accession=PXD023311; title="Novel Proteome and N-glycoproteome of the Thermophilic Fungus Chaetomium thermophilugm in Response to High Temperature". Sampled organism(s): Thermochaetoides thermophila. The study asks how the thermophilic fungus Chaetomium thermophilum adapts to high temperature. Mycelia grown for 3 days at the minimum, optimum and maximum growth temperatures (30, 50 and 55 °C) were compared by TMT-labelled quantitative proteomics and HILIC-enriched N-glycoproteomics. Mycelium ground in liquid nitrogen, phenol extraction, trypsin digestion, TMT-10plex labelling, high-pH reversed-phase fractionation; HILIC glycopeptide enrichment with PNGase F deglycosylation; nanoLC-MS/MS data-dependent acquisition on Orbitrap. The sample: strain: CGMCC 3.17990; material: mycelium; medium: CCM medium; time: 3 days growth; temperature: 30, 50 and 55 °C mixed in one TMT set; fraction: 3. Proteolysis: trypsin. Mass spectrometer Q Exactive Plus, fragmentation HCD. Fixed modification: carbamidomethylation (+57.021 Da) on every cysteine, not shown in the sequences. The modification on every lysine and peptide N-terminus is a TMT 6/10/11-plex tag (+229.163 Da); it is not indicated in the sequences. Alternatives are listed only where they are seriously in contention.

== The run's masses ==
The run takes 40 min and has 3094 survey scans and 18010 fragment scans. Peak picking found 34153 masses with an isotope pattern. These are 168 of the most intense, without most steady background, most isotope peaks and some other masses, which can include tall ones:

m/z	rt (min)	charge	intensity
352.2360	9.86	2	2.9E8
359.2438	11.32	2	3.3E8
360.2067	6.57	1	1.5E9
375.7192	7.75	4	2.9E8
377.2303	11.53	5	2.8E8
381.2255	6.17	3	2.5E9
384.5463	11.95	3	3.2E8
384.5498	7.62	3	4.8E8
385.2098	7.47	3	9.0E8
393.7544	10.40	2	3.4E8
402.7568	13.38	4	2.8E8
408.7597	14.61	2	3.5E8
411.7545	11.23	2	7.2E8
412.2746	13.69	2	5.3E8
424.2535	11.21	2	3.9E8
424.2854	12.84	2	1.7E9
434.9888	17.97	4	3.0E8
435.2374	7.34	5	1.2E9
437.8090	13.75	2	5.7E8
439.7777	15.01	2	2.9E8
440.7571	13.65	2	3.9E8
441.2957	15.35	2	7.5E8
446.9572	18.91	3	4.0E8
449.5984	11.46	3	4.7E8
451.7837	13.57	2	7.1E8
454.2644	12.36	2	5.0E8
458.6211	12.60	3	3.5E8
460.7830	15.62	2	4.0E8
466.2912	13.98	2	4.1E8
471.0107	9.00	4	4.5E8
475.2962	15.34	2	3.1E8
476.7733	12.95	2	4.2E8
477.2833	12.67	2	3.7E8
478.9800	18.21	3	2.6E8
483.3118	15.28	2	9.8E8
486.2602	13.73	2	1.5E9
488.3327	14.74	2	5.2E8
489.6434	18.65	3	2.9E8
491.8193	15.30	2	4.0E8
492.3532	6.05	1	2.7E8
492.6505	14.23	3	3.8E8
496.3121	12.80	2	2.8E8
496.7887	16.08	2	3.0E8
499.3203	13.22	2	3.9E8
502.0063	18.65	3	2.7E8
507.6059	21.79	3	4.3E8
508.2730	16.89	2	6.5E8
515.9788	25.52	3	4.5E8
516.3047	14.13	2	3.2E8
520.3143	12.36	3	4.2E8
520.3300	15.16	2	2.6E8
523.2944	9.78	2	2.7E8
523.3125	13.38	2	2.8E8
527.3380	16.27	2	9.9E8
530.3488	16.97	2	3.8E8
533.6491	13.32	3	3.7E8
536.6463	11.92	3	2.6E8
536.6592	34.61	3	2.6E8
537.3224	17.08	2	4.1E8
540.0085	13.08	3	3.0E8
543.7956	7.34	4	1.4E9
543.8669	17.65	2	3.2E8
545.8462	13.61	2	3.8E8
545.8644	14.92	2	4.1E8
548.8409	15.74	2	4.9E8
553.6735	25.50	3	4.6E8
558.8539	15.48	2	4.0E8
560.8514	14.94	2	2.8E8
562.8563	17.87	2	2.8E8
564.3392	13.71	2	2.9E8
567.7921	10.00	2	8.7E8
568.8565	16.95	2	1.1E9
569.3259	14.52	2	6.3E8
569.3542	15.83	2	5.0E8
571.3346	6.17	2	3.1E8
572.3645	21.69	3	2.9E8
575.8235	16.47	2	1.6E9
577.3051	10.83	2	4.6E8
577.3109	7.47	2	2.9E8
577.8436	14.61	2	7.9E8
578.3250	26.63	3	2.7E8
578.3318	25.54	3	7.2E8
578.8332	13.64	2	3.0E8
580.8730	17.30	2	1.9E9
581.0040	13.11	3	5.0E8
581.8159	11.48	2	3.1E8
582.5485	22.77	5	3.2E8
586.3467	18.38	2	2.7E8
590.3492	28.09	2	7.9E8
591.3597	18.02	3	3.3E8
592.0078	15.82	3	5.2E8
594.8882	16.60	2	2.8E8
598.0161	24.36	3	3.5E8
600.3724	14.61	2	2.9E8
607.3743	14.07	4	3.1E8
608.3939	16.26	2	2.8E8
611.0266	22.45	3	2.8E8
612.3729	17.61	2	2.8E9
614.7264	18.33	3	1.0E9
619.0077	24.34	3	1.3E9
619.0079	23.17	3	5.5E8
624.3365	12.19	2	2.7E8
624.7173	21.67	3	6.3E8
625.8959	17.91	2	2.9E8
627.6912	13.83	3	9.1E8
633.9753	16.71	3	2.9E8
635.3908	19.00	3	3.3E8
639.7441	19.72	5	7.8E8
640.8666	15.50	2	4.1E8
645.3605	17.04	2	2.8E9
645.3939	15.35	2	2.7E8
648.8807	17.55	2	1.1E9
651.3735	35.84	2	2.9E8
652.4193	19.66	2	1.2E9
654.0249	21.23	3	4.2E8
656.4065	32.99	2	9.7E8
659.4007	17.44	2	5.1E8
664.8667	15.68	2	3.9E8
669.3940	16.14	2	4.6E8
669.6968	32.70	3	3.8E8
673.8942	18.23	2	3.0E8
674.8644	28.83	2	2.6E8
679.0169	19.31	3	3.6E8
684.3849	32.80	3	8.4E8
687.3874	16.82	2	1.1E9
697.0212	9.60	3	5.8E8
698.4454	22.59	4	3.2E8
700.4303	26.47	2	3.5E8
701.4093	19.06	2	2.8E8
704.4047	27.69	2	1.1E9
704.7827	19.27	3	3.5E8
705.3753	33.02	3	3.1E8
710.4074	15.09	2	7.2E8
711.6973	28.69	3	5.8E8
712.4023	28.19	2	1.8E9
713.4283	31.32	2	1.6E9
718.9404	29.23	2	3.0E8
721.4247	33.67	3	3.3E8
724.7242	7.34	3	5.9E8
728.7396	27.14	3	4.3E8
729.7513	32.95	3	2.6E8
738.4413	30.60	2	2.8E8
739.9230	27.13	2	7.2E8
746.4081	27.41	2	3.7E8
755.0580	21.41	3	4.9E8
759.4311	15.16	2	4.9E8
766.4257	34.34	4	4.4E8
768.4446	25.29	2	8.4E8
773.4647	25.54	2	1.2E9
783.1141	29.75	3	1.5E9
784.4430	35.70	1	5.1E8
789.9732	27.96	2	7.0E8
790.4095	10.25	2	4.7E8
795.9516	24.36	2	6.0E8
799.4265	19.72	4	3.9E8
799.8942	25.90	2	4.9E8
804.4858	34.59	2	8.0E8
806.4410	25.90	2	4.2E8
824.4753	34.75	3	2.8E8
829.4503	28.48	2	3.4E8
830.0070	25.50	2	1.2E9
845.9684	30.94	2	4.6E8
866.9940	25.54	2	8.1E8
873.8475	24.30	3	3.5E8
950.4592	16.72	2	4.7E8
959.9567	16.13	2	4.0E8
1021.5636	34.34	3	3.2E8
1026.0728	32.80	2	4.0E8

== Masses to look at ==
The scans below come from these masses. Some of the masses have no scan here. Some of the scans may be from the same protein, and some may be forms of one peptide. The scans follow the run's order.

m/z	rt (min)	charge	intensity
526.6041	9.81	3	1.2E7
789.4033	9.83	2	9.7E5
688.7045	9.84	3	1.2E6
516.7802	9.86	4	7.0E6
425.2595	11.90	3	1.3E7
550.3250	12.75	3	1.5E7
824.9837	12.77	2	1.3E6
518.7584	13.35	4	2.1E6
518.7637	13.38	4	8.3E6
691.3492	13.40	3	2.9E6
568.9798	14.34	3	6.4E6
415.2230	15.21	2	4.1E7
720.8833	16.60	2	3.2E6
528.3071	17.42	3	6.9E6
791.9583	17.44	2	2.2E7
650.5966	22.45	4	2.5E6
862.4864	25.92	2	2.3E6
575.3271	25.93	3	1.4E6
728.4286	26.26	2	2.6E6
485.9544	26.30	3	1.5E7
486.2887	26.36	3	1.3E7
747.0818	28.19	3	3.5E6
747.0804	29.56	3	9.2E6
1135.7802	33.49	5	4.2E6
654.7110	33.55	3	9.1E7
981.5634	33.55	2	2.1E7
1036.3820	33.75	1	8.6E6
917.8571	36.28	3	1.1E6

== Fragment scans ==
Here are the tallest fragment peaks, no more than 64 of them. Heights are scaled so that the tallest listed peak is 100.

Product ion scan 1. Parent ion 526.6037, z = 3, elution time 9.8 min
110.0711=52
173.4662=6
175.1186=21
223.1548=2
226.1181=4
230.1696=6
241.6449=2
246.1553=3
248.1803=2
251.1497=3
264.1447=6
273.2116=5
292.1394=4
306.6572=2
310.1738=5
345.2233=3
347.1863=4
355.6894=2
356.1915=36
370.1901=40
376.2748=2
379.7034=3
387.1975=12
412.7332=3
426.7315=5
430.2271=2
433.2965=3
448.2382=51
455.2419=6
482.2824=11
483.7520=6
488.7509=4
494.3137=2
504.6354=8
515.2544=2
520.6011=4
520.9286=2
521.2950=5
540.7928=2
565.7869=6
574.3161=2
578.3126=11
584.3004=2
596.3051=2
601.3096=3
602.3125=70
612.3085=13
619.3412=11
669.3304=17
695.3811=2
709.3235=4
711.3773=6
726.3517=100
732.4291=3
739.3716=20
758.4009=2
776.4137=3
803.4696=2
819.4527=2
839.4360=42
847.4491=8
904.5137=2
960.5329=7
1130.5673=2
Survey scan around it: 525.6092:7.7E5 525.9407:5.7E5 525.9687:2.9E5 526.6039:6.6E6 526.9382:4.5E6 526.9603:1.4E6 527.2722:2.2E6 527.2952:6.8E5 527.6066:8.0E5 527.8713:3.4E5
Peak assignments:
175.1186	y1 +R
387.1975	y3 +PD
515.2544	y4 +Q
612.3085	y5 +P
306.6572	y5²⁺
669.3304	y6 +G
726.3517	y7 +G
839.4360	y8 +L
488.7509	y9²⁺ +H
1130.5673	y11 +PG
565.7869	y11²⁺
448.2382	b1 +W(diox)
602.3125	b3 +PG
739.3716	b4 +H
370.1901	b4²⁺
426.7315	b5²⁺ +L
455.2419	b6²⁺ +G
483.7520	b7²⁺ +G
596.3051	b9²⁺ +PQ
709.3235	y7-NH3
584.3004	b3-H2O
574.3161	a3
711.3773	a4
520.6011	precursor-H2O³⁺
520.9286	precursor-NH3³⁺
223.1548	int(HL-CO)
226.1181	int(PQ)
251.1497	int(HL)
292.1394	int(PGH)
110.0711	H immonium
230.1696	tag ion
Potential peptides: {"W(diox)PGHLGGPQPDR": 0.90}
From: D-isomer specific 2-hydroxyacid dehydrogenase NAD-binding domain-containing protein (CTHT_0064520, G0SEP8, Chaetomium thermophilum)

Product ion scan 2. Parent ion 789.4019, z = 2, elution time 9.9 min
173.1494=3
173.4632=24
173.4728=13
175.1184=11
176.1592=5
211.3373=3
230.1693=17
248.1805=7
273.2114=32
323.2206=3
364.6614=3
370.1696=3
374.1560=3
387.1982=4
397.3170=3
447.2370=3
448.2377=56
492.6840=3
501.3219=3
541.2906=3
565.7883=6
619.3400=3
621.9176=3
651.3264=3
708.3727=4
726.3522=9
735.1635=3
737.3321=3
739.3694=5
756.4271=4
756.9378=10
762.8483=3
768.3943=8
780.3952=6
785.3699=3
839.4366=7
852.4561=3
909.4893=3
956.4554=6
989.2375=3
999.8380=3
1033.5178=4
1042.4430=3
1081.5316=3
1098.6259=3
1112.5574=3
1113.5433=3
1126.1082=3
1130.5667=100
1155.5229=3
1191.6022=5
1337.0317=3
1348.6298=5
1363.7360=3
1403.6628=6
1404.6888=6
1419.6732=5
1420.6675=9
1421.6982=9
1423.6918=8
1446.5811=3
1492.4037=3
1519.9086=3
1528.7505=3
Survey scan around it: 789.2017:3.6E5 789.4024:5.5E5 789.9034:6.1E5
The same neutral mass as scan 1, in a different charge state and at about the same time. Shared peaks include that scan's b1, b4, y1, y3, y7, y8, y11 and y11²⁺.
Peak assignments:
175.1184	y1 +R
387.1982	y3 +PD
726.3522	y7
839.4366	y8 +L
1033.5178	y10 +GH
1130.5667	y11 +P
565.7883	y11²⁺
448.2377	b1 +W(diox)
739.3694	b4 +PGH
852.4561	b5 +L
1191.6022	b9
370.1696	y3-NH3
651.3264	y6-H2O
1112.5574	y11-H2O
1113.5433	y11-NH3
780.3952	precursor-H2O²⁺
230.1693	tag ion
Potential peptides: {"W(diox)PGHLGGPQPDR": 0.90}
From: D-isomer specific 2-hydroxyacid dehydrogenase NAD-binding domain-containing protein (CTHT_0064520, G0SEP8, Chaetomium thermophilum)

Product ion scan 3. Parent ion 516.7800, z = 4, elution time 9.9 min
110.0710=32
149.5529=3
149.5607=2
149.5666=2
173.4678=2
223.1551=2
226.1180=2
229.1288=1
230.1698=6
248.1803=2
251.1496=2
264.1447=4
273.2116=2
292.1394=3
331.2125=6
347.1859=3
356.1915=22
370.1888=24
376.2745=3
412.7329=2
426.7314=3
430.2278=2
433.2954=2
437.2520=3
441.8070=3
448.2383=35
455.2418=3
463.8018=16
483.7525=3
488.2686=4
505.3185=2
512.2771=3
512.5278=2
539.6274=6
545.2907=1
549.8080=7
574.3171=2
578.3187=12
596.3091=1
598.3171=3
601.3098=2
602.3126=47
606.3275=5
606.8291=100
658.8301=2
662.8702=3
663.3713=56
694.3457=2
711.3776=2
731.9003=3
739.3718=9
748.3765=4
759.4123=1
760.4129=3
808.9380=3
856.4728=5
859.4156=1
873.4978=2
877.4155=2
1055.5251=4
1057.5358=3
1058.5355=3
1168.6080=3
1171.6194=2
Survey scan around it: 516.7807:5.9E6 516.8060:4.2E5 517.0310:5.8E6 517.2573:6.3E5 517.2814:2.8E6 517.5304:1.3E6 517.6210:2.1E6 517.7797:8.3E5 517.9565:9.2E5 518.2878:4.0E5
Compared with scan 1, this peptide measures about 486.30 Da heavier. Recurring here: that scan's b1, b3, b4, b4²⁺, b5²⁺, b6²⁺, b7²⁺ and b9²⁺. Moved by the same mass, divided by the ion's charge: scan 1's y3 to 873.4978 (y5 here), y5²⁺ to 549.8080 (y7²⁺ here), y9²⁺ to 731.9003 (y11²⁺ here), y11²⁺ to 808.9380 (y13²⁺ here).
Peak assignments:
376.2745	y1 +K
505.3185	y2 +E
331.2125	y3²⁺ +R
873.4978	y5 +PD
437.2520	y5²⁺
549.8080	y7²⁺ +PQ
578.3187	y8²⁺ +G
606.8291	y9²⁺ +G
663.3713	y10²⁺ +L
731.9003	y11²⁺ +H
488.2686	y11³⁺
760.4129	y12²⁺ +G
808.9380	y13²⁺ +P
539.6274	y13³⁺
448.2383	b1 +W(diox)
545.2907	b2 +P
602.3126	b3 +G
739.3718	b4 +H
370.1888	b4²⁺
426.7314	b5²⁺ +L
455.2418	b6²⁺ +G
483.7525	b7²⁺ +G
596.3091	b9²⁺ +PQ
759.4123	y4-NH3
856.4728	y5-NH3
598.3171	y9-NH3²⁺
574.3171	a3
711.3776	a4
512.2771	precursor-H2O⁴⁺
512.5278	precursor-NH3⁴⁺
223.1551	int(HL-CO)
226.1180	int(PQ)
251.1496	int(HL)
292.1394	int(PGH)
110.0710	H immonium
230.1698	tag ion
Potential peptides: {"W(diox)PGHLGGPQPDREK": 0.90}
From: D-isomer specific 2-hydroxyacid dehydrogenase NAD-binding domain-containing protein (CTHT_0064520, G0SEP8, Chaetomium thermophilum)

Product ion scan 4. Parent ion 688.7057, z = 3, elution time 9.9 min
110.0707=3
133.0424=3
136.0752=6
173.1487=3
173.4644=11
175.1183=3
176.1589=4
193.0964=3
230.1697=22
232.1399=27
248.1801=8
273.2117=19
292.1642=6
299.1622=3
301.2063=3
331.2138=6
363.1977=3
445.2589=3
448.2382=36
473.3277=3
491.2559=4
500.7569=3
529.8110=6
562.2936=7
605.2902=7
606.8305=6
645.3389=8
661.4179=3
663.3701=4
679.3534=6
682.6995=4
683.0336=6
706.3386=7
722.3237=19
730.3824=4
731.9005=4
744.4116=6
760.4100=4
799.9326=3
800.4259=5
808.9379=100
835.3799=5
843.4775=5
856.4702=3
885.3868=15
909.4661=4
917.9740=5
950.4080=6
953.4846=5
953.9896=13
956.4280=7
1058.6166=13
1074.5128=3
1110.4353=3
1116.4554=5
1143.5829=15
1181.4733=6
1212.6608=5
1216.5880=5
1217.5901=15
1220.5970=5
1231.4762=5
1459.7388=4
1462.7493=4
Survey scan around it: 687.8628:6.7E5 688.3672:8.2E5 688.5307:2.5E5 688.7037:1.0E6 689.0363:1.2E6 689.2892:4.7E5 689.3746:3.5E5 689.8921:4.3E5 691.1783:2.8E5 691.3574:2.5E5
The same neutral mass as scan 3, in a different charge state and at about the same time. Recurring here: that scan's b1, y3²⁺, y9²⁺, y10²⁺, y11²⁺, y12²⁺ and y13²⁺.
Peak assignments:
661.4179	y3 +REK
331.2138	y3²⁺
1212.6608	y9
606.8305	y9²⁺
663.3701	y10²⁺ +L
731.9005	y11²⁺ +H
760.4100	y12²⁺ +G
808.9379	y13²⁺ +P
448.2382	b1 +W(diox)
856.4702	y5-NH3
799.9326	y13-H2O²⁺
800.4259	y13-NH3²⁺
682.6995	precursor-H2O³⁺
683.0336	precursor-NH3³⁺
110.0707	H immonium
230.1697	tag ion
Potential peptides: {"W(diox)PGHLGGPQPDREK": 0.90}
From: D-isomer specific 2-hydroxyacid dehydrogenase NAD-binding domain-containing protein (CTHT_0064520, G0SEP8, Chaetomium thermophilum)

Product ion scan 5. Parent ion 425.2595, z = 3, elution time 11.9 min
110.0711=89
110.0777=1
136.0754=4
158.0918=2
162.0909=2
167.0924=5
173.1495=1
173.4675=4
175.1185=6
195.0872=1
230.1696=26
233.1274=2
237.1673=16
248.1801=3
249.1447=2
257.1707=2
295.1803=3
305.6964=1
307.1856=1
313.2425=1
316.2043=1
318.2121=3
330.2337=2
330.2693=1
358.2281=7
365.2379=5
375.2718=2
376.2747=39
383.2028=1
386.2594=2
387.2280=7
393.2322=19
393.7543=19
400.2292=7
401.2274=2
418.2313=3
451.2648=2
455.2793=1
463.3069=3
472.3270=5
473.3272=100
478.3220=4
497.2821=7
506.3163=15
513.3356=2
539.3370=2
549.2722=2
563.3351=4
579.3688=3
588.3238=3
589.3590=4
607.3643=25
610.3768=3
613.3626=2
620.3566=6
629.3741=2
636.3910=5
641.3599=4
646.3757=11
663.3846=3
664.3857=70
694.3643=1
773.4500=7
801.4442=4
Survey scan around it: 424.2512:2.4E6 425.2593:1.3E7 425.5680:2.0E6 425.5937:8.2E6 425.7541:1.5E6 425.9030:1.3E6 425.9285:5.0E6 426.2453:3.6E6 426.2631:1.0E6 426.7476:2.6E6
Peak assignments:
376.2747	y1 +K
473.3272	y2 +P
237.1673	y2²⁺
305.6964	y3²⁺ +H
393.2322	b1 +Y
506.3163	b2 +L
607.3643	b3 +T
664.3857	b4 +G
801.4442	b5 +H
401.2274	b5²⁺
589.3590	b3-H2O
646.3757	b4-H2O
365.2379	a1
478.3220	a2
579.3688	a3
636.3910	a4
773.4500	a5
167.0924	int(GH-CO)
195.0872	int(GH)
110.0711	H immonium
136.0754	Y immonium
230.1696	tag ion
Potential peptides: {"YLTGHPK": 0.99}
From: Fatty acid synthase subunit alpha (CTHT_0037740, G0S866, Chaetomium thermophilum)

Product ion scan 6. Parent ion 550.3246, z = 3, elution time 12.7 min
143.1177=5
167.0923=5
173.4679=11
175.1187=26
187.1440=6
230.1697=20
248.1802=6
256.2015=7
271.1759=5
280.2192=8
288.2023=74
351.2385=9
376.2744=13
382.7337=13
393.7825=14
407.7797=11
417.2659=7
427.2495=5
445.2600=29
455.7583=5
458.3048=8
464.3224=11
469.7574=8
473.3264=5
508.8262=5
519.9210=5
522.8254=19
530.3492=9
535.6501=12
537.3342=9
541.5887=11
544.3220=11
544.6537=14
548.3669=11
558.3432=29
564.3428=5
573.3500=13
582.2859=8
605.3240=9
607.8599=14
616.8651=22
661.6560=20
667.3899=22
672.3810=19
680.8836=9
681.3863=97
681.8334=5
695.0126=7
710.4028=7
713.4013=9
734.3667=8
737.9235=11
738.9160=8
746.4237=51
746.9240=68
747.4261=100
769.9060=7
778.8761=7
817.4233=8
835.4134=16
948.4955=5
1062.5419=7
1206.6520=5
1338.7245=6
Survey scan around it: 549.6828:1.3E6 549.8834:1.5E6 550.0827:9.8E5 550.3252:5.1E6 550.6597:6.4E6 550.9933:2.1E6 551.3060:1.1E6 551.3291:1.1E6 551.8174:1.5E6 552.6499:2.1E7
Peak assignments:
175.1187	y1 +R
288.2023	y2 +I
605.3240	y5 +TSE
734.3667	y6 +E
835.4134	y7 +T
948.4955	y8 +L
1062.5419	y9 +N
351.2385	b2²⁺ +KN
407.7797	b3²⁺ +L
458.3048	b4²⁺ +T
522.8254	b5²⁺ +E
573.3500	b6²⁺ +T
616.8651	b7²⁺ +S
681.3863	b8²⁺ +E
737.9235	b9²⁺ +I
271.1759	y2-NH3
564.3428	b6-H2O²⁺
607.8599	b7-H2O²⁺
672.3810	b8-H2O²⁺
544.3220	precursor-H2O³⁺
544.6537	precursor-NH3³⁺
230.1697	tag ion
Potential peptides: {"KNLTETSEIR": 0.99}
From: Fatty acid synthase subunit alpha (CTHT_0037740, G0S866, Chaetomium thermophilum)

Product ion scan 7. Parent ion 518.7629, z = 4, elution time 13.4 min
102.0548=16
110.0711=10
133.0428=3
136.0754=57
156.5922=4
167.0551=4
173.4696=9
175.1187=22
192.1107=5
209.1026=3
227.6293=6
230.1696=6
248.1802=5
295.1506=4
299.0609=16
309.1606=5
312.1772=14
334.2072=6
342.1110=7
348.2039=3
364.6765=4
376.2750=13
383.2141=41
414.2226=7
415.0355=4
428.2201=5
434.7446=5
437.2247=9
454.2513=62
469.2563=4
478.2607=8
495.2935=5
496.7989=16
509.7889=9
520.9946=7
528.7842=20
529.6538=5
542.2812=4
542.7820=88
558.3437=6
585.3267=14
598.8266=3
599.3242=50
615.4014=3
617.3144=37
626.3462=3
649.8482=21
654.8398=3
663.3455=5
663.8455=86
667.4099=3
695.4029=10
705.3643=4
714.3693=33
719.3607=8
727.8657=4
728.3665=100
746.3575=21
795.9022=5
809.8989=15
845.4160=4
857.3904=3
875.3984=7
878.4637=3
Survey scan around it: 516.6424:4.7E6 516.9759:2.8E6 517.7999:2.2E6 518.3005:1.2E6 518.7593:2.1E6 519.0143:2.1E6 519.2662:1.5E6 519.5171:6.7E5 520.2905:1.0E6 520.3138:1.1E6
Peak assignments:
175.1187	y1 +R
312.1772	y2 +H
156.5922	y2²⁺
383.2141	y3 +A
192.1107	y3²⁺
454.2513	y4 +A
227.6293	y4²⁺
617.3144	y5 +Y
309.1606	y5²⁺
746.3575	y6 +E
875.3984	y7 +E
434.7446	b6²⁺
478.2607	b7²⁺ +S
542.7820	b8²⁺ +E
599.3242	b9²⁺ +I
663.8455	b10²⁺ +E
728.3665	b11²⁺ +E
809.8989	b12²⁺ +Y
845.4160	b13²⁺ +A
295.1506	y2-NH3
437.2247	y4-NH3
364.6765	y6-H2O²⁺
857.3904	y7-H2O
469.2563	b3-H2O
626.3462	b4-NH3
654.8398	b10-H2O²⁺
719.3607	b11-H2O²⁺
209.1026	int(AH)
102.0548	E immonium
110.0711	H immonium
136.0754	Y immonium
230.1696	tag ion
Potential peptides: {"AEGRPQSEIEEYAAHR": 0.99}
From: Fatty acid synthase subunit alpha (CTHT_0037740, G0S866, Chaetomium thermophilum)

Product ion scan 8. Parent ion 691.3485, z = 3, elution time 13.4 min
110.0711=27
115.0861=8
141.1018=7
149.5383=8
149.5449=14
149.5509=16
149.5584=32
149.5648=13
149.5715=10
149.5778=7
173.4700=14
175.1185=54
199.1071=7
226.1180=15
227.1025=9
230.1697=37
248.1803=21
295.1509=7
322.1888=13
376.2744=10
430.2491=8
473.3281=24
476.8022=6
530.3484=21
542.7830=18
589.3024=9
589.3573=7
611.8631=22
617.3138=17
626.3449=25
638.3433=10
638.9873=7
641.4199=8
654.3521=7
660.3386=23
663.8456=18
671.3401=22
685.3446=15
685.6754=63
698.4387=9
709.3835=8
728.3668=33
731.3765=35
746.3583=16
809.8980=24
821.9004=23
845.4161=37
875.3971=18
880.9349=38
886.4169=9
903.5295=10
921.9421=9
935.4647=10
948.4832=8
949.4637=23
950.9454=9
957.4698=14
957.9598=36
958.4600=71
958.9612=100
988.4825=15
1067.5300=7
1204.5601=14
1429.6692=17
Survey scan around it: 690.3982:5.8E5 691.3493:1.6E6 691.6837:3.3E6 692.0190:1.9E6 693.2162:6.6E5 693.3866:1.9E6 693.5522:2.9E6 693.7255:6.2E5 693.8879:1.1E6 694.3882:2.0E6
The same neutral mass as scan 7, at another charge and at about the same time. The peaks in common include scan 7's b10²⁺, b11²⁺, b12²⁺, b13²⁺, y1, y5, y6 and y7.
Peak assignments:
175.1185	y1 +R
617.3138	y5
746.3583	y6 +E
875.3971	y7 +E
988.4825	y8 +I
1204.5601	y10 +SE
1429.6692	y12 +PQ
821.9004	y14²⁺ +GR
886.4169	y15²⁺ +E
430.2491	b2 +AE
322.1888	b4²⁺ +GR
542.7830	b8²⁺
663.8456	b10²⁺ +IE
728.3668	b11²⁺ +E
809.8980	b12²⁺ +Y
845.4161	b13²⁺ +A
880.9349	b14²⁺ +A
949.4637	b15²⁺ +H
295.1509	y2-NH3
626.3449	b4-NH3
1067.5300	b8-NH3
685.3446	precursor-H2O³⁺
685.6754	precursor-NH3³⁺
226.1180	int(PQ)
110.0711	H immonium
230.1697	tag ion
Potential peptides: {"AEGRPQSEIEEYAAHR": 0.99}
From: Fatty acid synthase subunit alpha (CTHT_0037740, G0S866, Chaetomium thermophilum)

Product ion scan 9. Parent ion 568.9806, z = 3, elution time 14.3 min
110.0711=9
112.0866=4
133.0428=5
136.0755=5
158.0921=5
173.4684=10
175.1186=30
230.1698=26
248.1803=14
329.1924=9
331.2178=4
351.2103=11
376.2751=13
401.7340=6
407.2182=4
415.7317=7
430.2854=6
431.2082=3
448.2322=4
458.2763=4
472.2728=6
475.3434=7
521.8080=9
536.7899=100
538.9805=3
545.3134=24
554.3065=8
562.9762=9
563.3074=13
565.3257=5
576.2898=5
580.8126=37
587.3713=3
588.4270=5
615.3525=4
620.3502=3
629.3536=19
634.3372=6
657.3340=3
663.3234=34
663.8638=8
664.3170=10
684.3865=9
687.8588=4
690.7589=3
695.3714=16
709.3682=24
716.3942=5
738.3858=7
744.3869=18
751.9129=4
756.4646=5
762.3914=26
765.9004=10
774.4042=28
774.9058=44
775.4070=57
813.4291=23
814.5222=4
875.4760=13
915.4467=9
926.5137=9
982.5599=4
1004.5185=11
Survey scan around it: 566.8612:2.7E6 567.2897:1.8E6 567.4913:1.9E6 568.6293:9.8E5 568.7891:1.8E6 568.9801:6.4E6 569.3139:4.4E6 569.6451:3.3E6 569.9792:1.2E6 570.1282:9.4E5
Peak assignments:
175.1186	y1 +R
448.2322	y3 +CI
576.2898	y4 +Q
663.3234	y5 +S
762.3914	y6 +V
875.4760	y7 +I
1004.5185	y8 +E
580.8126	y9²⁺ +R
687.8588	y11²⁺ +VD
331.2178	b1 +T
430.2854	b2 +V
545.3134	b3 +D
351.2103	b4²⁺ +R
415.7317	b5²⁺ +E
472.2728	b6²⁺ +I
521.8080	b7²⁺ +V
565.3257	b8²⁺ +S
629.3536	b9²⁺ +Q
709.3682	b10²⁺ +C
158.0921	y1-NH3
431.2082	y3-NH3
744.3869	y6-H2O
684.3865	b4-NH3
813.4291	b5-NH3
407.2182	b5-NH3²⁺
926.5137	b6-NH3
620.3502	b9-H2O²⁺
562.9762	precursor-H2O³⁺
563.3074	precursor-NH3³⁺
112.0866	R-NH3 immonium
133.0428	C(cam) immonium
230.1698	tag ion
Potential peptides: {"TVDREIVSQCIR": 0.99}
From: Fatty acid synthase subunit alpha (CTHT_0037740, G0S866, Chaetomium thermophilum)

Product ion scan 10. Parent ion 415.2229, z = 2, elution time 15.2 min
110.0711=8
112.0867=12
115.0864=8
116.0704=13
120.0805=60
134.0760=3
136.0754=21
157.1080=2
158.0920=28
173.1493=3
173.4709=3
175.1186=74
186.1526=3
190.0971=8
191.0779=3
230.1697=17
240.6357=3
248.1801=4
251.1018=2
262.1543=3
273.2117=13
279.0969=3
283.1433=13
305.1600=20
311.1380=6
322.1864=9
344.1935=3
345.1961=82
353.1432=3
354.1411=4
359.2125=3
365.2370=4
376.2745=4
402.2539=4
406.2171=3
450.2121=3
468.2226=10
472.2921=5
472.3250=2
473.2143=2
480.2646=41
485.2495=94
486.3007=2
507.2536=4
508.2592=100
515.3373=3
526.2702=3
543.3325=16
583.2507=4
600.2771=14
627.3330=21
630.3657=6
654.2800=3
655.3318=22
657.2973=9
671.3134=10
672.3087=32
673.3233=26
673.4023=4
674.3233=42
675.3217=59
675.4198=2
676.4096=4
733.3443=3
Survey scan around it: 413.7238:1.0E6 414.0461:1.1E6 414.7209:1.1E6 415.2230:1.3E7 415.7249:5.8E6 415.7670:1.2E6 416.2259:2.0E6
Peak assignments: no assignments
Potential peptides: none found

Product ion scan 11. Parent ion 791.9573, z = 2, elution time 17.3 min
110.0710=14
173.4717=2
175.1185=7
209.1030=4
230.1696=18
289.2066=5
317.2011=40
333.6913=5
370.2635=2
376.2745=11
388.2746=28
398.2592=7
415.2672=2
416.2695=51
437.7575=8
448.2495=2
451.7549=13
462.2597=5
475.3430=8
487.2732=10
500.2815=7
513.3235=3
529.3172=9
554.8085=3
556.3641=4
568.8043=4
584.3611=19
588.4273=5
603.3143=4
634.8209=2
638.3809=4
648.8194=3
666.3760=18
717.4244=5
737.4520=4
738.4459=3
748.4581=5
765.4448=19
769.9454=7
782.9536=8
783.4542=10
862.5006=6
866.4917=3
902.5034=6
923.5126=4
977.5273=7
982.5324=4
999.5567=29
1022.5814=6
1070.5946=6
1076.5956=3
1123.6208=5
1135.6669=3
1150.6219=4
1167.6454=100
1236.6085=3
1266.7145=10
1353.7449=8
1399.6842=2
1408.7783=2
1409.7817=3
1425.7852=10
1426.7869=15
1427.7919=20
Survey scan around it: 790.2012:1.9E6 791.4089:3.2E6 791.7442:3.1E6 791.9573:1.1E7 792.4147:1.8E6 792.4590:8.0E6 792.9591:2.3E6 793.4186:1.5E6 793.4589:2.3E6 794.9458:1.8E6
Peak assignments:
175.1185	y1 +R
448.2495	y4 +TTA
717.4244	y7 +GVL
902.5034	y9 +GQ
451.7549	y9²⁺
999.5567	y10 +P
500.2815	y10²⁺
1070.5946	y11 +A
1167.6454	y12 +P
1266.7145	y13 +V
317.2011	b1 +S
416.2695	b2 +V
513.3235	b3 +P
584.3611	b4 +A
866.4917	b7 +PGQ
923.5126	b8 +G
1022.5814	b9 +V
1135.6669	b10 +L
982.5324	y10-NH3
1150.6219	y12-NH3
398.2592	b2-H2O
289.2066	a1
388.2746	a2
556.3641	a4
782.9536	precursor-H2O²⁺
230.1696	tag ion
783.4542	precursor-H2O²⁺ iso1
Potential peptides: {"SVPAPGQGVLTTAR": 0.99}
From: Fatty acid synthase subunit alpha (CTHT_0037740, G0S866, Chaetomium thermophilum)
Further peaks fit a co-eluting peptide: GIEHVHAYCVDNCLVK (3+, m/z 791.41): y1 376.2745, y2 475.3430, b3 529.3172, y3 588.4273, b4 666.3760, y4 748.4581, b5 765.4448, y5 862.5006, y6 977.5273, y7 1076.5956, y9 1399.6842

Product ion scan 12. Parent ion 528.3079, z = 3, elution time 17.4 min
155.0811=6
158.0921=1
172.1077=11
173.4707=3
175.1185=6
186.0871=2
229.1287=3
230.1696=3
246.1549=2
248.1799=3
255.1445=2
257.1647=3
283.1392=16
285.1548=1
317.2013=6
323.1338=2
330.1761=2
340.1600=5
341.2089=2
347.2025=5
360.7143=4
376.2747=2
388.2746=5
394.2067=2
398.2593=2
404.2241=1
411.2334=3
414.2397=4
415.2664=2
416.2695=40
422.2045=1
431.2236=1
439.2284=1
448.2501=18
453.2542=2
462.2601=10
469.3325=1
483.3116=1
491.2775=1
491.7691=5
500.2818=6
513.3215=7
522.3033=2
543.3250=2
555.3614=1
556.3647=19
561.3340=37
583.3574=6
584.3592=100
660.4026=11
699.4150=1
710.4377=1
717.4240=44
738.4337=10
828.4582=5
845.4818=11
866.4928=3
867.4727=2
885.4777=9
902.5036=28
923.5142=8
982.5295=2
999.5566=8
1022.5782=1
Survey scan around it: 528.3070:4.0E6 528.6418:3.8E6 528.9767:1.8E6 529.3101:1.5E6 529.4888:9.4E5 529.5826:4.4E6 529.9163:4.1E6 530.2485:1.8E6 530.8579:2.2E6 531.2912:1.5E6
Same neutral mass as scan 11, in a different charge state and at about the same time. The peaks in common include that scan's b8, b9, y1, y4, y7, y9, y10 and y10²⁺.
Peak assignments:
175.1185	y1 +R
246.1549	y2 +A
347.2025	y3 +T
448.2501	y4 +T
561.3340	y5 +L
660.4026	y6 +V
717.4240	y7 +G
845.4818	y8 +Q
902.5036	y9 +G
999.5566	y10 +P
500.2818	y10²⁺
317.2013	b1 +S
416.2695	b2 +V
513.3215	b3 +P
584.3592	b4 +A
738.4337	b6 +PG
866.4928	b7 +Q
923.5142	b8 +G
1022.5782	b9 +V
158.0921	y1-NH3
229.1287	y2-NH3
330.1761	y3-NH3
431.2236	y4-NH3
543.3250	y5-H2O
699.4150	y7-H2O
828.4582	y8-NH3
414.2397	y8-H2O²⁺
885.4777	y9-NH3
982.5295	y10-NH3
491.2775	y10-H2O²⁺
491.7691	y10-NH3²⁺
398.2593	b2-H2O
388.2746	a2
556.3647	a4
710.4377	a6
522.3033	precursor-H2O³⁺
155.0811	int(PG)
186.0871	int(GQ)
283.1392	int(PGQ)
285.1548	int(QGV)
340.1600	int(PGQG)
439.2284	int(PGQGV)
230.1696	tag ion
Potential peptides: {"SVPAPGQGVLTTAR": 0.99}
From: Fatty acid synthase subunit alpha (CTHT_0037740, G0S866, Chaetomium thermophilum)

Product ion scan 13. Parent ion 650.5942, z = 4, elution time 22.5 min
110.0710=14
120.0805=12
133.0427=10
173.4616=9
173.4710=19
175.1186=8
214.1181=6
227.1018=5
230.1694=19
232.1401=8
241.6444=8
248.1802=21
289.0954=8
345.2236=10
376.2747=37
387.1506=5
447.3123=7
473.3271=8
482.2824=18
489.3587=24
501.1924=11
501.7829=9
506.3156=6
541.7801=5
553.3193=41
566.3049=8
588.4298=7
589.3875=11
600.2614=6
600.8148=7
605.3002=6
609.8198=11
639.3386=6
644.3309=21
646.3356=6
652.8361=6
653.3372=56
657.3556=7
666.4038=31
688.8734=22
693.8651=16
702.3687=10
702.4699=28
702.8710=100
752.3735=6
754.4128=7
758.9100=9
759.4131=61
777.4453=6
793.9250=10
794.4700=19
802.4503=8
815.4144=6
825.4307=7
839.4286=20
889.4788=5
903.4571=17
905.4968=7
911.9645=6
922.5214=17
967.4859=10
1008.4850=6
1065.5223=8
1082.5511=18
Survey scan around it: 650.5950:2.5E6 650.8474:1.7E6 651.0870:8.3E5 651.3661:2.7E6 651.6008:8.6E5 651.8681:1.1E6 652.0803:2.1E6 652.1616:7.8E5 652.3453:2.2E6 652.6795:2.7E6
Peak assignments:
175.1186	y1 +R
232.1401	y2 +G
345.2236	y3 +L
482.2824	y4 +H
241.6444	y4²⁺
553.3193	y5 +A
666.4038	y6 +L
922.5214	y8 +QQ
1082.5511	y9 +C
541.7801	y9²⁺
501.7829	b5²⁺
566.3049	b6²⁺ +E
609.8198	b7²⁺ +S
653.3372	b8²⁺ +S
702.8710	b9²⁺ +V
759.4131	b10²⁺ +I
839.4286	b11²⁺ +C
903.4571	b12²⁺ +Q
967.4859	b13²⁺ +Q
905.4968	y8-NH3
1065.5223	y9-NH3
639.3386	y11-NH3²⁺
600.8148	b7-H2O²⁺
644.3309	b8-H2O²⁺
693.8651	b9-H2O²⁺
646.3356	precursor-NH3⁴⁺
289.0954	int(CQ)
110.0710	H immonium
133.0427	C(cam) immonium
230.1694	tag ion
Potential peptides: {"AN(deam)DKNESSVICQQLAHLGR": 0.50, "ANDKN(deam)ESSVICQQLAHLGR": 0.45}
From: Fatty acid synthase subunit alpha (CTHT_0037740, G0S866, Chaetomium thermophilum)

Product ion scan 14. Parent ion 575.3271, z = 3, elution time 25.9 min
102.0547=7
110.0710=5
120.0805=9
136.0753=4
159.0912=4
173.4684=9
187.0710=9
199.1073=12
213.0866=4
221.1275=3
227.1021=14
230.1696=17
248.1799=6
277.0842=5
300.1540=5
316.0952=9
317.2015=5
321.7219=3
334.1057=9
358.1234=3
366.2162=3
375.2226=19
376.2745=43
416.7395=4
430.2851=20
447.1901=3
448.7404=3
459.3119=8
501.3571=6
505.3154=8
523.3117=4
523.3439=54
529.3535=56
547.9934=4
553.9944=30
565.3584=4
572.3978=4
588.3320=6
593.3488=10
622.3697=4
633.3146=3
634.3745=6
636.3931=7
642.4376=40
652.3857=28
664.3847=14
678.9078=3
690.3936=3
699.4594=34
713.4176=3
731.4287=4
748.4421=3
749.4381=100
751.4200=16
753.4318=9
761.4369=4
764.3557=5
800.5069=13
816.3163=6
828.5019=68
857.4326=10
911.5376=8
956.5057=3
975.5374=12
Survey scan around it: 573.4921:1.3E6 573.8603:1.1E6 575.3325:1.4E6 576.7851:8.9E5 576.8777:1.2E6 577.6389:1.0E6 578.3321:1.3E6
Peak assignments:
376.2745	y1 +K
523.3439	y2 +F
652.3857	y3 +E
749.4381	y4 +P
375.2226	y4²⁺
448.7404	y5²⁺ +M(ox)
317.2015	b1 +S
430.2851	b2 +L
529.3535	b3 +V
642.4376	b4 +L
699.4594	b5 +G
828.5019	b6 +E
975.5374	b7 +M(ox)
634.3745	y3-H2O
731.4287	y4-H2O
366.2162	y4-H2O²⁺
416.7395	y5-CH4SO²⁺
911.5376	b7-CH4SO
501.3571	a3
800.5069	a6
553.9944	precursor-CH4SO³⁺
187.0710	int(GE)
199.1073	int(PE-CO)
227.1021	int(PE)
277.0842	int(EM(ox))
300.1540	int(LGE)
316.0952	int(GEM(ox)-H2O)
334.1057	int(GEM(ox))
447.1901	int(LGEM(ox))
102.0547	E immonium
120.0805	F immonium
230.1696	tag ion
Potential peptides: {"SLVLGEM(ox)PEFK": 0.99}
From: UBX domain-containing protein (CTHT_0069140, G0SH90, Chaetomium thermophilum)

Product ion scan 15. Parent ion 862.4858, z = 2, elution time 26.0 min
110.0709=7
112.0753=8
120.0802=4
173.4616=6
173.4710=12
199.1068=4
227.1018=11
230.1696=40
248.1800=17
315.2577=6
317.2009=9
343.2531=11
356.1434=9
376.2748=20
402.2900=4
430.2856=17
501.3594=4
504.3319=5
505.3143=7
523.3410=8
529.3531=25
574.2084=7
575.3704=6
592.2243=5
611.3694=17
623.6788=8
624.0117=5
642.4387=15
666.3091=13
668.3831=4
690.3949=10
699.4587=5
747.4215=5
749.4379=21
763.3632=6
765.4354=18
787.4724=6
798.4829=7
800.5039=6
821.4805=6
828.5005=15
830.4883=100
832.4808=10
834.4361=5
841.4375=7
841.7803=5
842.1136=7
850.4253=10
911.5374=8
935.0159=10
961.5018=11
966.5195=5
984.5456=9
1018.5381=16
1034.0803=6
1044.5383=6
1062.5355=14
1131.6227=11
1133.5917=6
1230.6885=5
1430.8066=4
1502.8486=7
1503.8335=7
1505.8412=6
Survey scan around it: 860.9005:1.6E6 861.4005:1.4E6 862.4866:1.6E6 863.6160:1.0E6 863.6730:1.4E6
Same neutral mass as scan 14, in a different charge state and at about the same time. Recurring here: scan 14's b2, b3, b4, b5, b6, y1, y2 and y4.
Peak assignments:
376.2748	y1 +K
523.3410	y2 +F
749.4379	y4 +PE
317.2009	b1 +S
430.2856	b2 +L
529.3531	b3 +V
642.4387	b4 +L
699.4587	b5 +G
828.5005	b6 +E
1018.5381	y7-CH4SO
1131.6227	y8-CH4SO
1230.6885	y9-CH4SO
911.5374	b7-CH4SO
402.2900	a2
501.3594	a3
800.5039	a6
830.4883	precursor-CH4SO²⁺
120.0802	F immonium
230.1696	tag ion
Potential peptides: {"SLVLGEM(ox)PEFK": 0.99}
From: UBX domain-containing protein (CTHT_0069140, G0SH90, Chaetomium thermophilum)

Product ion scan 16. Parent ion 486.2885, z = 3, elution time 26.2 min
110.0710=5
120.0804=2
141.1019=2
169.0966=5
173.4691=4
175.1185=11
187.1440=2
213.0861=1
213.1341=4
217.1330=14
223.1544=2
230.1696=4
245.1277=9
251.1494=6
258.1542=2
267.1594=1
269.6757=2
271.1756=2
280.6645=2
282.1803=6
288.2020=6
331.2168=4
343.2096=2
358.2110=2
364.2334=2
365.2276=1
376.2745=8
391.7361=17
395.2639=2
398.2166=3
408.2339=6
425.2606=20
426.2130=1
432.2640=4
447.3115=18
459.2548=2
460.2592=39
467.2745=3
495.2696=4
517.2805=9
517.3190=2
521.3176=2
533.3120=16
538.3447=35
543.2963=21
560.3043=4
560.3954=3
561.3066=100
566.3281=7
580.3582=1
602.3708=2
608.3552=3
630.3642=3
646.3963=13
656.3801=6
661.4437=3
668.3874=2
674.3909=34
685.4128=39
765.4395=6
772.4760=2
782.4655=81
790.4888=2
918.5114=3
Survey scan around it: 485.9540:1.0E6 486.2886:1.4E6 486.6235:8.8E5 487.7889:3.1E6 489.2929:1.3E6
Peak assignments:
175.1185	y1 +R
288.2020	y2 +L
425.2606	y3 +H
213.1341	y3²⁺
538.3447	y4 +L
269.6757	y4²⁺
685.4128	y5 +F
343.2096	y5²⁺
782.4655	y6 +P
391.7361	y6²⁺
331.2168	b1 +T
460.2592	b2 +E
561.3066	b3 +T
674.3909	b4 +I
918.5114	b6 +PF
271.1756	y2-NH3
408.2339	y3-NH3
521.3176	y4-NH3
668.3874	y5-NH3
765.4395	y6-NH3
543.2963	b3-H2O
656.3801	b4-H2O
432.2640	a2
533.3120	a3
646.3963	a4
217.1330	int(PF-CO)
223.1544	int(LH-CO)
245.1277	int(PF)
251.1494	int(LH)
358.2110	int(IPF)
364.2334	int(LHL)
398.2166	int(FLH)
495.2696	int(PFLH)
608.3552	int(PFLHL)
110.0710	H immonium
120.0804	F immonium
230.1696	tag ion
Potential peptides: {"TETIPFLHLR isolated at M+1": 0.99}
From: Fatty acid synthase subunit alpha (CTHT_0037740, G0S866, Chaetomium thermophilum)

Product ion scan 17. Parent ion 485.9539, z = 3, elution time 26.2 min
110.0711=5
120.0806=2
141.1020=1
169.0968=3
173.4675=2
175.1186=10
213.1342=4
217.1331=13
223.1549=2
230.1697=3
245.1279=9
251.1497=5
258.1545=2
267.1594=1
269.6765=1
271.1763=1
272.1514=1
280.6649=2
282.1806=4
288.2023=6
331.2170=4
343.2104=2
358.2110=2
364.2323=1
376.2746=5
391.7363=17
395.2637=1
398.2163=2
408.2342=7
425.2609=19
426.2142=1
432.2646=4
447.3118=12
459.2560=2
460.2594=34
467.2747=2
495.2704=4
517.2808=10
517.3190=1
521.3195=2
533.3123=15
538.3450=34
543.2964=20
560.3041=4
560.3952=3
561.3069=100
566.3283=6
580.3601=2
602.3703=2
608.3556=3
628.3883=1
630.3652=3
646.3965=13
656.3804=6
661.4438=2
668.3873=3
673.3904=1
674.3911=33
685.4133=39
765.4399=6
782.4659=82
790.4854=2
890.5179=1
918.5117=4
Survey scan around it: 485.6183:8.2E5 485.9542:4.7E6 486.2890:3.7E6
Peak assignments:
175.1186	y1 +R
288.2023	y2 +L
425.2609	y3 +H
213.1342	y3²⁺
538.3450	y4 +L
269.6765	y4²⁺
685.4133	y5 +F
343.2104	y5²⁺
782.4659	y6 +P
391.7363	y6²⁺
331.2170	b1 +T
460.2594	b2 +E
561.3069	b3 +T
674.3911	b4 +I
918.5117	b6 +PF
271.1763	y2-NH3
408.2342	y3-NH3
521.3195	y4-NH3
668.3873	y5-NH3
765.4399	y6-NH3
543.2964	b3-H2O
656.3804	b4-H2O
432.2646	a2
533.3123	a3
646.3965	a4
890.5179	a6
217.1331	int(PF-CO)
223.1549	int(LH-CO)
245.1279	int(PF)
251.1497	int(LH)
358.2110	int(IPF)
364.2323	int(LHL)
398.2163	int(FLH)
459.2560	int(TIPF)
495.2704	int(PFLH)
608.3556	int(PFLHL)
110.0711	H immonium
120.0806	F immonium
230.1697	tag ion
Potential peptides: {"TETIPFLHLR": 0.99}
From: Fatty acid synthase subunit alpha (CTHT_0037740, G0S866, Chaetomium thermophilum)

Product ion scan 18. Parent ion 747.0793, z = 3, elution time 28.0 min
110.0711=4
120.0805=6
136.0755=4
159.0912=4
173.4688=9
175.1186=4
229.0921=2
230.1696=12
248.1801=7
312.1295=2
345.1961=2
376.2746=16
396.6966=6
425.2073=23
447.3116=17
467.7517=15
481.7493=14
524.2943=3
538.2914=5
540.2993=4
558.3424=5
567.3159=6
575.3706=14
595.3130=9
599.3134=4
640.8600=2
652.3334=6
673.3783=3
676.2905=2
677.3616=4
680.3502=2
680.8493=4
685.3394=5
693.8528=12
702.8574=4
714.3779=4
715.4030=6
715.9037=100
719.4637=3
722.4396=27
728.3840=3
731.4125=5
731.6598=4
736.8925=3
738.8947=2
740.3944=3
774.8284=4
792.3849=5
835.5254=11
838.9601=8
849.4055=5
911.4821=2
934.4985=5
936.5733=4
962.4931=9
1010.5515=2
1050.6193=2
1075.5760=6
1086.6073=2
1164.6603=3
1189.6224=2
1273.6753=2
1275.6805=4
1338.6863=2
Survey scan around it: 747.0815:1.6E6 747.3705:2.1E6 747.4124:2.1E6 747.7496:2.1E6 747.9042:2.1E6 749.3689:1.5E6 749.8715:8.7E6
Peak assignments:
376.2746	y1 +K
447.3116	y2 +A
575.3706	y3 +Q
722.4396	y4 +F
835.5254	y5 +L
936.5733	y6 +T
1050.6193	y7 +N
1164.6603	y8 +N
567.3159	y13³⁺
540.2993	b2 +YF
677.3616	b3 +H
792.3849	b4 +N(deam)
396.6966	b4²⁺
849.4055	b5 +G
425.2073	b5²⁺
962.4931	b6 +L
481.7493	b6²⁺
1075.5760	b7 +I
538.2914	b7²⁺
1189.6224	b8 +N
595.3130	b8²⁺
652.3334	b9²⁺ +N
702.8574	b10²⁺ +T
558.3424	y3-NH3
693.8528	b10-H2O²⁺
934.4985	a6
229.0921	int(NN)
110.0711	H immonium
120.0805	F immonium
136.0755	Y immonium
230.1696	tag ion
Potential peptides: {"YFHN(deam)GLINNTLFQAK": 0.99}
From: Fatty acid synthase subunit alpha (CTHT_0037740, G0S866, Chaetomium thermophilum)

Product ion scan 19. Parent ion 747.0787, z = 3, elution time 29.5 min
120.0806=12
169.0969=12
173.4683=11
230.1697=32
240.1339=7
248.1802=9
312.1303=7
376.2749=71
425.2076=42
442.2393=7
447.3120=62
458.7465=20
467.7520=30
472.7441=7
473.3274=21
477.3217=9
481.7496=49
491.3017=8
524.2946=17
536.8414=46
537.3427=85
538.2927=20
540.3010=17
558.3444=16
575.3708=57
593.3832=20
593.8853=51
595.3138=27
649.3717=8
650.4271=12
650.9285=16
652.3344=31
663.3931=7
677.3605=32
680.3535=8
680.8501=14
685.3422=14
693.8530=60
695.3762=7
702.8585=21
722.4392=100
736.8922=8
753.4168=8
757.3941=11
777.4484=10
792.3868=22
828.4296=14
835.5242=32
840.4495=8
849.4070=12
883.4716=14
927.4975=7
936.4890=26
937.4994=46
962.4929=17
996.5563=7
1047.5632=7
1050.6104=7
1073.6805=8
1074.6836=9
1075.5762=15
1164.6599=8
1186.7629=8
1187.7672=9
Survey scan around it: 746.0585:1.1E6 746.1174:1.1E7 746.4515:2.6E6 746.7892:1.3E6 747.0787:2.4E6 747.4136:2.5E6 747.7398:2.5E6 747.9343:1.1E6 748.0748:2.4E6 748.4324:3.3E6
The same precursor as scan 18. The peaks in common include scan 18's b10²⁺, y1, y2, y3, y4, y5, y7 and y8.
Peak assignments:
376.2749	y1 +K
447.3120	y2 +A
575.3708	y3 +Q
722.4392	y4 +F
835.5242	y5 +L
1050.6104	y7 +NT
1164.6599	y8 +N
540.3010	b2 +YF
677.3605	b3 +H
792.3868	b4 +N(deam)
849.4070	b5 +G
425.2076	b5²⁺
962.4929	b6 +L
481.7496	b6²⁺
1075.5762	b7 +I
538.2927	b7²⁺
595.3138	b8²⁺ +N
652.3344	b9²⁺ +N
702.8585	b10²⁺ +T
558.3444	y3-NH3
472.7441	b6-H2O²⁺
693.8530	b10-H2O²⁺
649.3717	a3
120.0806	F immonium
230.1697	tag ion
Potential peptides: {"YFHN(deam)GLINNTLFQAK": 0.99}
From: Fatty acid synthase subunit alpha (CTHT_0037740, G0S866, Chaetomium thermophilum)

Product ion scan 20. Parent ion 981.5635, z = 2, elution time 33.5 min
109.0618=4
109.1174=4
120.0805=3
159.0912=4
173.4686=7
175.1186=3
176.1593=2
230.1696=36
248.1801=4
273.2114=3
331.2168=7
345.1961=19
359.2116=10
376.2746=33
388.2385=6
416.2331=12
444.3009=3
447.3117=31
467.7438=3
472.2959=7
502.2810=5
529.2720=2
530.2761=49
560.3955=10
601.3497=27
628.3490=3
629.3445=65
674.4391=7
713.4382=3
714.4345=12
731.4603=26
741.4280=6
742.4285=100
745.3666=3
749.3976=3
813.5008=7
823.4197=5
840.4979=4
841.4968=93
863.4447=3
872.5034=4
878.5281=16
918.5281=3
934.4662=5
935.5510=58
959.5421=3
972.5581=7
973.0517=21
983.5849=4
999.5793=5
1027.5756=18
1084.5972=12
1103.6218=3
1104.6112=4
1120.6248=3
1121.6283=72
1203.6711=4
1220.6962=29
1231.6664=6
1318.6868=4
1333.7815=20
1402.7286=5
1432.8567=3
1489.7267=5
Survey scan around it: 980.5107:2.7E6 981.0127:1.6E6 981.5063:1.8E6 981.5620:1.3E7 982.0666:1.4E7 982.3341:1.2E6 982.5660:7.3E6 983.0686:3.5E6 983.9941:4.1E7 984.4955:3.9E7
Peak assignments:
376.2746	y1 +K
447.3117	y2 +A
560.3955	y3 +I
674.4391	y4 +N
731.4603	y5 +G
878.5281	y6 +F
935.5510	y7 +G
1121.6283	y8 +W
1220.6962	y9 +V
1333.7815	y10 +L
1432.8567	y11 +V
345.1961	b1 +D
416.2331	b2 +A
530.2761	b3 +N
629.3445	b4 +V
742.4285	b5 +L
841.4968	b6 +V
1027.5756	b7 +W
1084.5972	b8 +G
1231.6664	b9 +F
1402.7286	b11 +GN
714.4345	y5-NH3
918.5281	y7-NH3
1104.6112	y8-NH3
1203.6711	y9-NH3
388.2385	a2
502.2810	a3
601.3497	a4
813.5008	a6
999.5793	a7
972.5581	precursor-H2O²⁺
973.0517	precursor-NH3²⁺
120.0805	F immonium
159.0912	W immonium
230.1696	tag ion
Potential peptides: {"DANVLVWGFGNIAK": 0.99}
From: D-isomer specific 2-hydroxyacid dehydrogenase NAD-binding domain-containing protein (CTHT_0064520, G0SEP8, Chaetomium thermophilum)

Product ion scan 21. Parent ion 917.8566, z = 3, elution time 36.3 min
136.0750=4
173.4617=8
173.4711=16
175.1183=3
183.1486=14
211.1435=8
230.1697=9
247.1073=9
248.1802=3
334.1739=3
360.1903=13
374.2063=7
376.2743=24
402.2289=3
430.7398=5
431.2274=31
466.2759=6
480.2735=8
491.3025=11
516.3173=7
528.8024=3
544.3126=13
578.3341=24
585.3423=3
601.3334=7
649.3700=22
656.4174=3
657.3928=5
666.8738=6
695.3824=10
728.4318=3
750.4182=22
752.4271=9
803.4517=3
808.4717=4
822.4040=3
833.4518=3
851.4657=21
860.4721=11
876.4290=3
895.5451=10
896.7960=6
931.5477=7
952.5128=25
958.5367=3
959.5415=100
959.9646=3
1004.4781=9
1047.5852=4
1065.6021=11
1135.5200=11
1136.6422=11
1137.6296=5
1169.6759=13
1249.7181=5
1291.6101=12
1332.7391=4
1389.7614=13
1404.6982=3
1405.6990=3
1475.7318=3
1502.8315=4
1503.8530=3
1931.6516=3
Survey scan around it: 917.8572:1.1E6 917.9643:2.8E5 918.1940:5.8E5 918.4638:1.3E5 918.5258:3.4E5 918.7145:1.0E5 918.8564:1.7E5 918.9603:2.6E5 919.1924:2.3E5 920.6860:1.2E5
Peak assignments:
376.2743	y1 +K
491.3025	y2 +D
578.3341	y3 +S
649.3700	y4 +A
750.4182	y5 +T
851.4657	y6 +T
952.5128	y7 +T
1065.6021	y8 +L
1136.6422	y9 +A
1249.7181	y10 +L
656.4174	b4
803.4517	b5 +M(ox)
860.4721	b6 +G
959.5415	b7 +V
1169.6759	b9 +PI
1332.7391	b10 +Y
1389.7614	b11 +G
833.4518	y6-H2O
1047.5852	y8-H2O
895.5451	b7-CH4SO
931.5477	a7
183.1486	int(PI-CO)
211.1435	int(PI)
334.1739	int(IYG)
374.2063	int(PIY)
431.2274	int(PIYG)
544.3126	int(PIYGI)
657.3928	int(PIYGIL)
136.0750	Y immonium
230.1697	tag ion
Potential peptides: {"LALEM(ox)GVPIYGILALTTTASDK": 0.99}
From: Fatty acid synthase subunit alpha (CTHT_0037740, G0S866, Chaetomium thermophilum)

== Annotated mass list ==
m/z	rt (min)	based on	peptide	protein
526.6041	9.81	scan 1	W(diox)PGHLGGPQPDR	D-isomer specific 2-hydroxyacid dehydrogenase NAD-binding domain-containing protein (G0SEP8)
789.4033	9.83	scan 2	W(diox)PGHLGGPQPDR	D-isomer specific 2-hydroxyacid dehydrogenase NAD-binding domain-containing protein (G0SEP8)
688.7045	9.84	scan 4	W(diox)PGHLGGPQPDREK	D-isomer specific 2-hydroxyacid dehydrogenase NAD-binding domain-containing protein (G0SEP8)
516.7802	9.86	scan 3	W(diox)PGHLGGPQPDREK	D-isomer specific 2-hydroxyacid dehydrogenase NAD-binding domain-containing protein (G0SEP8)
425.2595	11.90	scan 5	YLTGHPK	Fatty acid synthase subunit alpha (G0S866)
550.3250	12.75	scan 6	KNLTETSEIR	Fatty acid synthase subunit alpha (G0S866)
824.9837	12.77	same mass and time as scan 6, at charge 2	KNLTETSEIR	Fatty acid synthase subunit alpha (G0S866)
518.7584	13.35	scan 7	AEGRPQSEIEEYAAHR	Fatty acid synthase subunit alpha (G0S866)
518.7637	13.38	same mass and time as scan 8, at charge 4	AEGRPQSEIEEYAAHR	Fatty acid synthase subunit alpha (G0S866)
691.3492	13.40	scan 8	AEGRPQSEIEEYAAHR	Fatty acid synthase subunit alpha (G0S866)
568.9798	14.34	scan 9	TVDREIVSQCIR	Fatty acid synthase subunit alpha (G0S866)
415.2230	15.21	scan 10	no label	-
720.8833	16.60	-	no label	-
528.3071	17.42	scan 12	SVPAPGQGVLTTAR	Fatty acid synthase subunit alpha (G0S866)
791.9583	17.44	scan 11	SVPAPGQGVLTTAR	Fatty acid synthase subunit alpha (G0S866)
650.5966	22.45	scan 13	AN(deam)DKNESSVICQQLAHLGR (site uncertain)	Fatty acid synthase subunit alpha (G0S866)
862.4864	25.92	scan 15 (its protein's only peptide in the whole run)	SLVLGEM(ox)PEFK	UBX domain-containing protein (G0SH90) (rests on one peptide)
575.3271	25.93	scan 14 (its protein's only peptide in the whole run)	SLVLGEM(ox)PEFK	UBX domain-containing protein (G0SH90) (rests on one peptide)
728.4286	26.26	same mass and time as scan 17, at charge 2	TETIPFLHLR	Fatty acid synthase subunit alpha (G0S866)
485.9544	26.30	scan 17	TETIPFLHLR	Fatty acid synthase subunit alpha (G0S866)
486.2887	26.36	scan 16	TETIPFLHLR isolated at M+1	Fatty acid synthase subunit alpha (G0S866)
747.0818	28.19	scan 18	YFHN(deam)GLINNTLFQAK	Fatty acid synthase subunit alpha (G0S866)
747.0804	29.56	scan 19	YFHN(deam)GLINNTLFQAK	Fatty acid synthase subunit alpha (G0S866)
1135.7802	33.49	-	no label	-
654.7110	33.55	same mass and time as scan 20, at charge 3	DANVLVWGFGNIAK	D-isomer specific 2-hydroxyacid dehydrogenase NAD-binding domain-containing protein (G0SEP8)
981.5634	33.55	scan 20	DANVLVWGFGNIAK	D-isomer specific 2-hydroxyacid dehydrogenase NAD-binding domain-containing protein (G0SEP8)
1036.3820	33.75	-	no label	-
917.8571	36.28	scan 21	LALEM(ox)GVPIYGILALTTTASDK	Fatty acid synthase subunit alpha (G0S866)

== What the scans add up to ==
- Scans 1, 2, 3, 4 and 20: 3 peptides of D-isomer specific 2-hydroxyacid dehydrogenase NAD-binding domain-containing protein (CTHT_0064520, G0SEP8, Chaetomium thermophilum). These scans cover residues 127-140 and 148-161 of its 316 residues.
- Scans 5, 6, 7, 8, 9, 11, 12, 13, 16, 17, 18, 19 and 21: 9 peptides of Fatty acid synthase subunit alpha (CTHT_0037740, G0S866, Chaetomium thermophilum). These scans cover residues 424-435, 605-614, 915-924, 1362-1383, 1387-1400, 1447-1462, 1521-1539, 1552-1558 and 1660-1674 of its 1865 residues.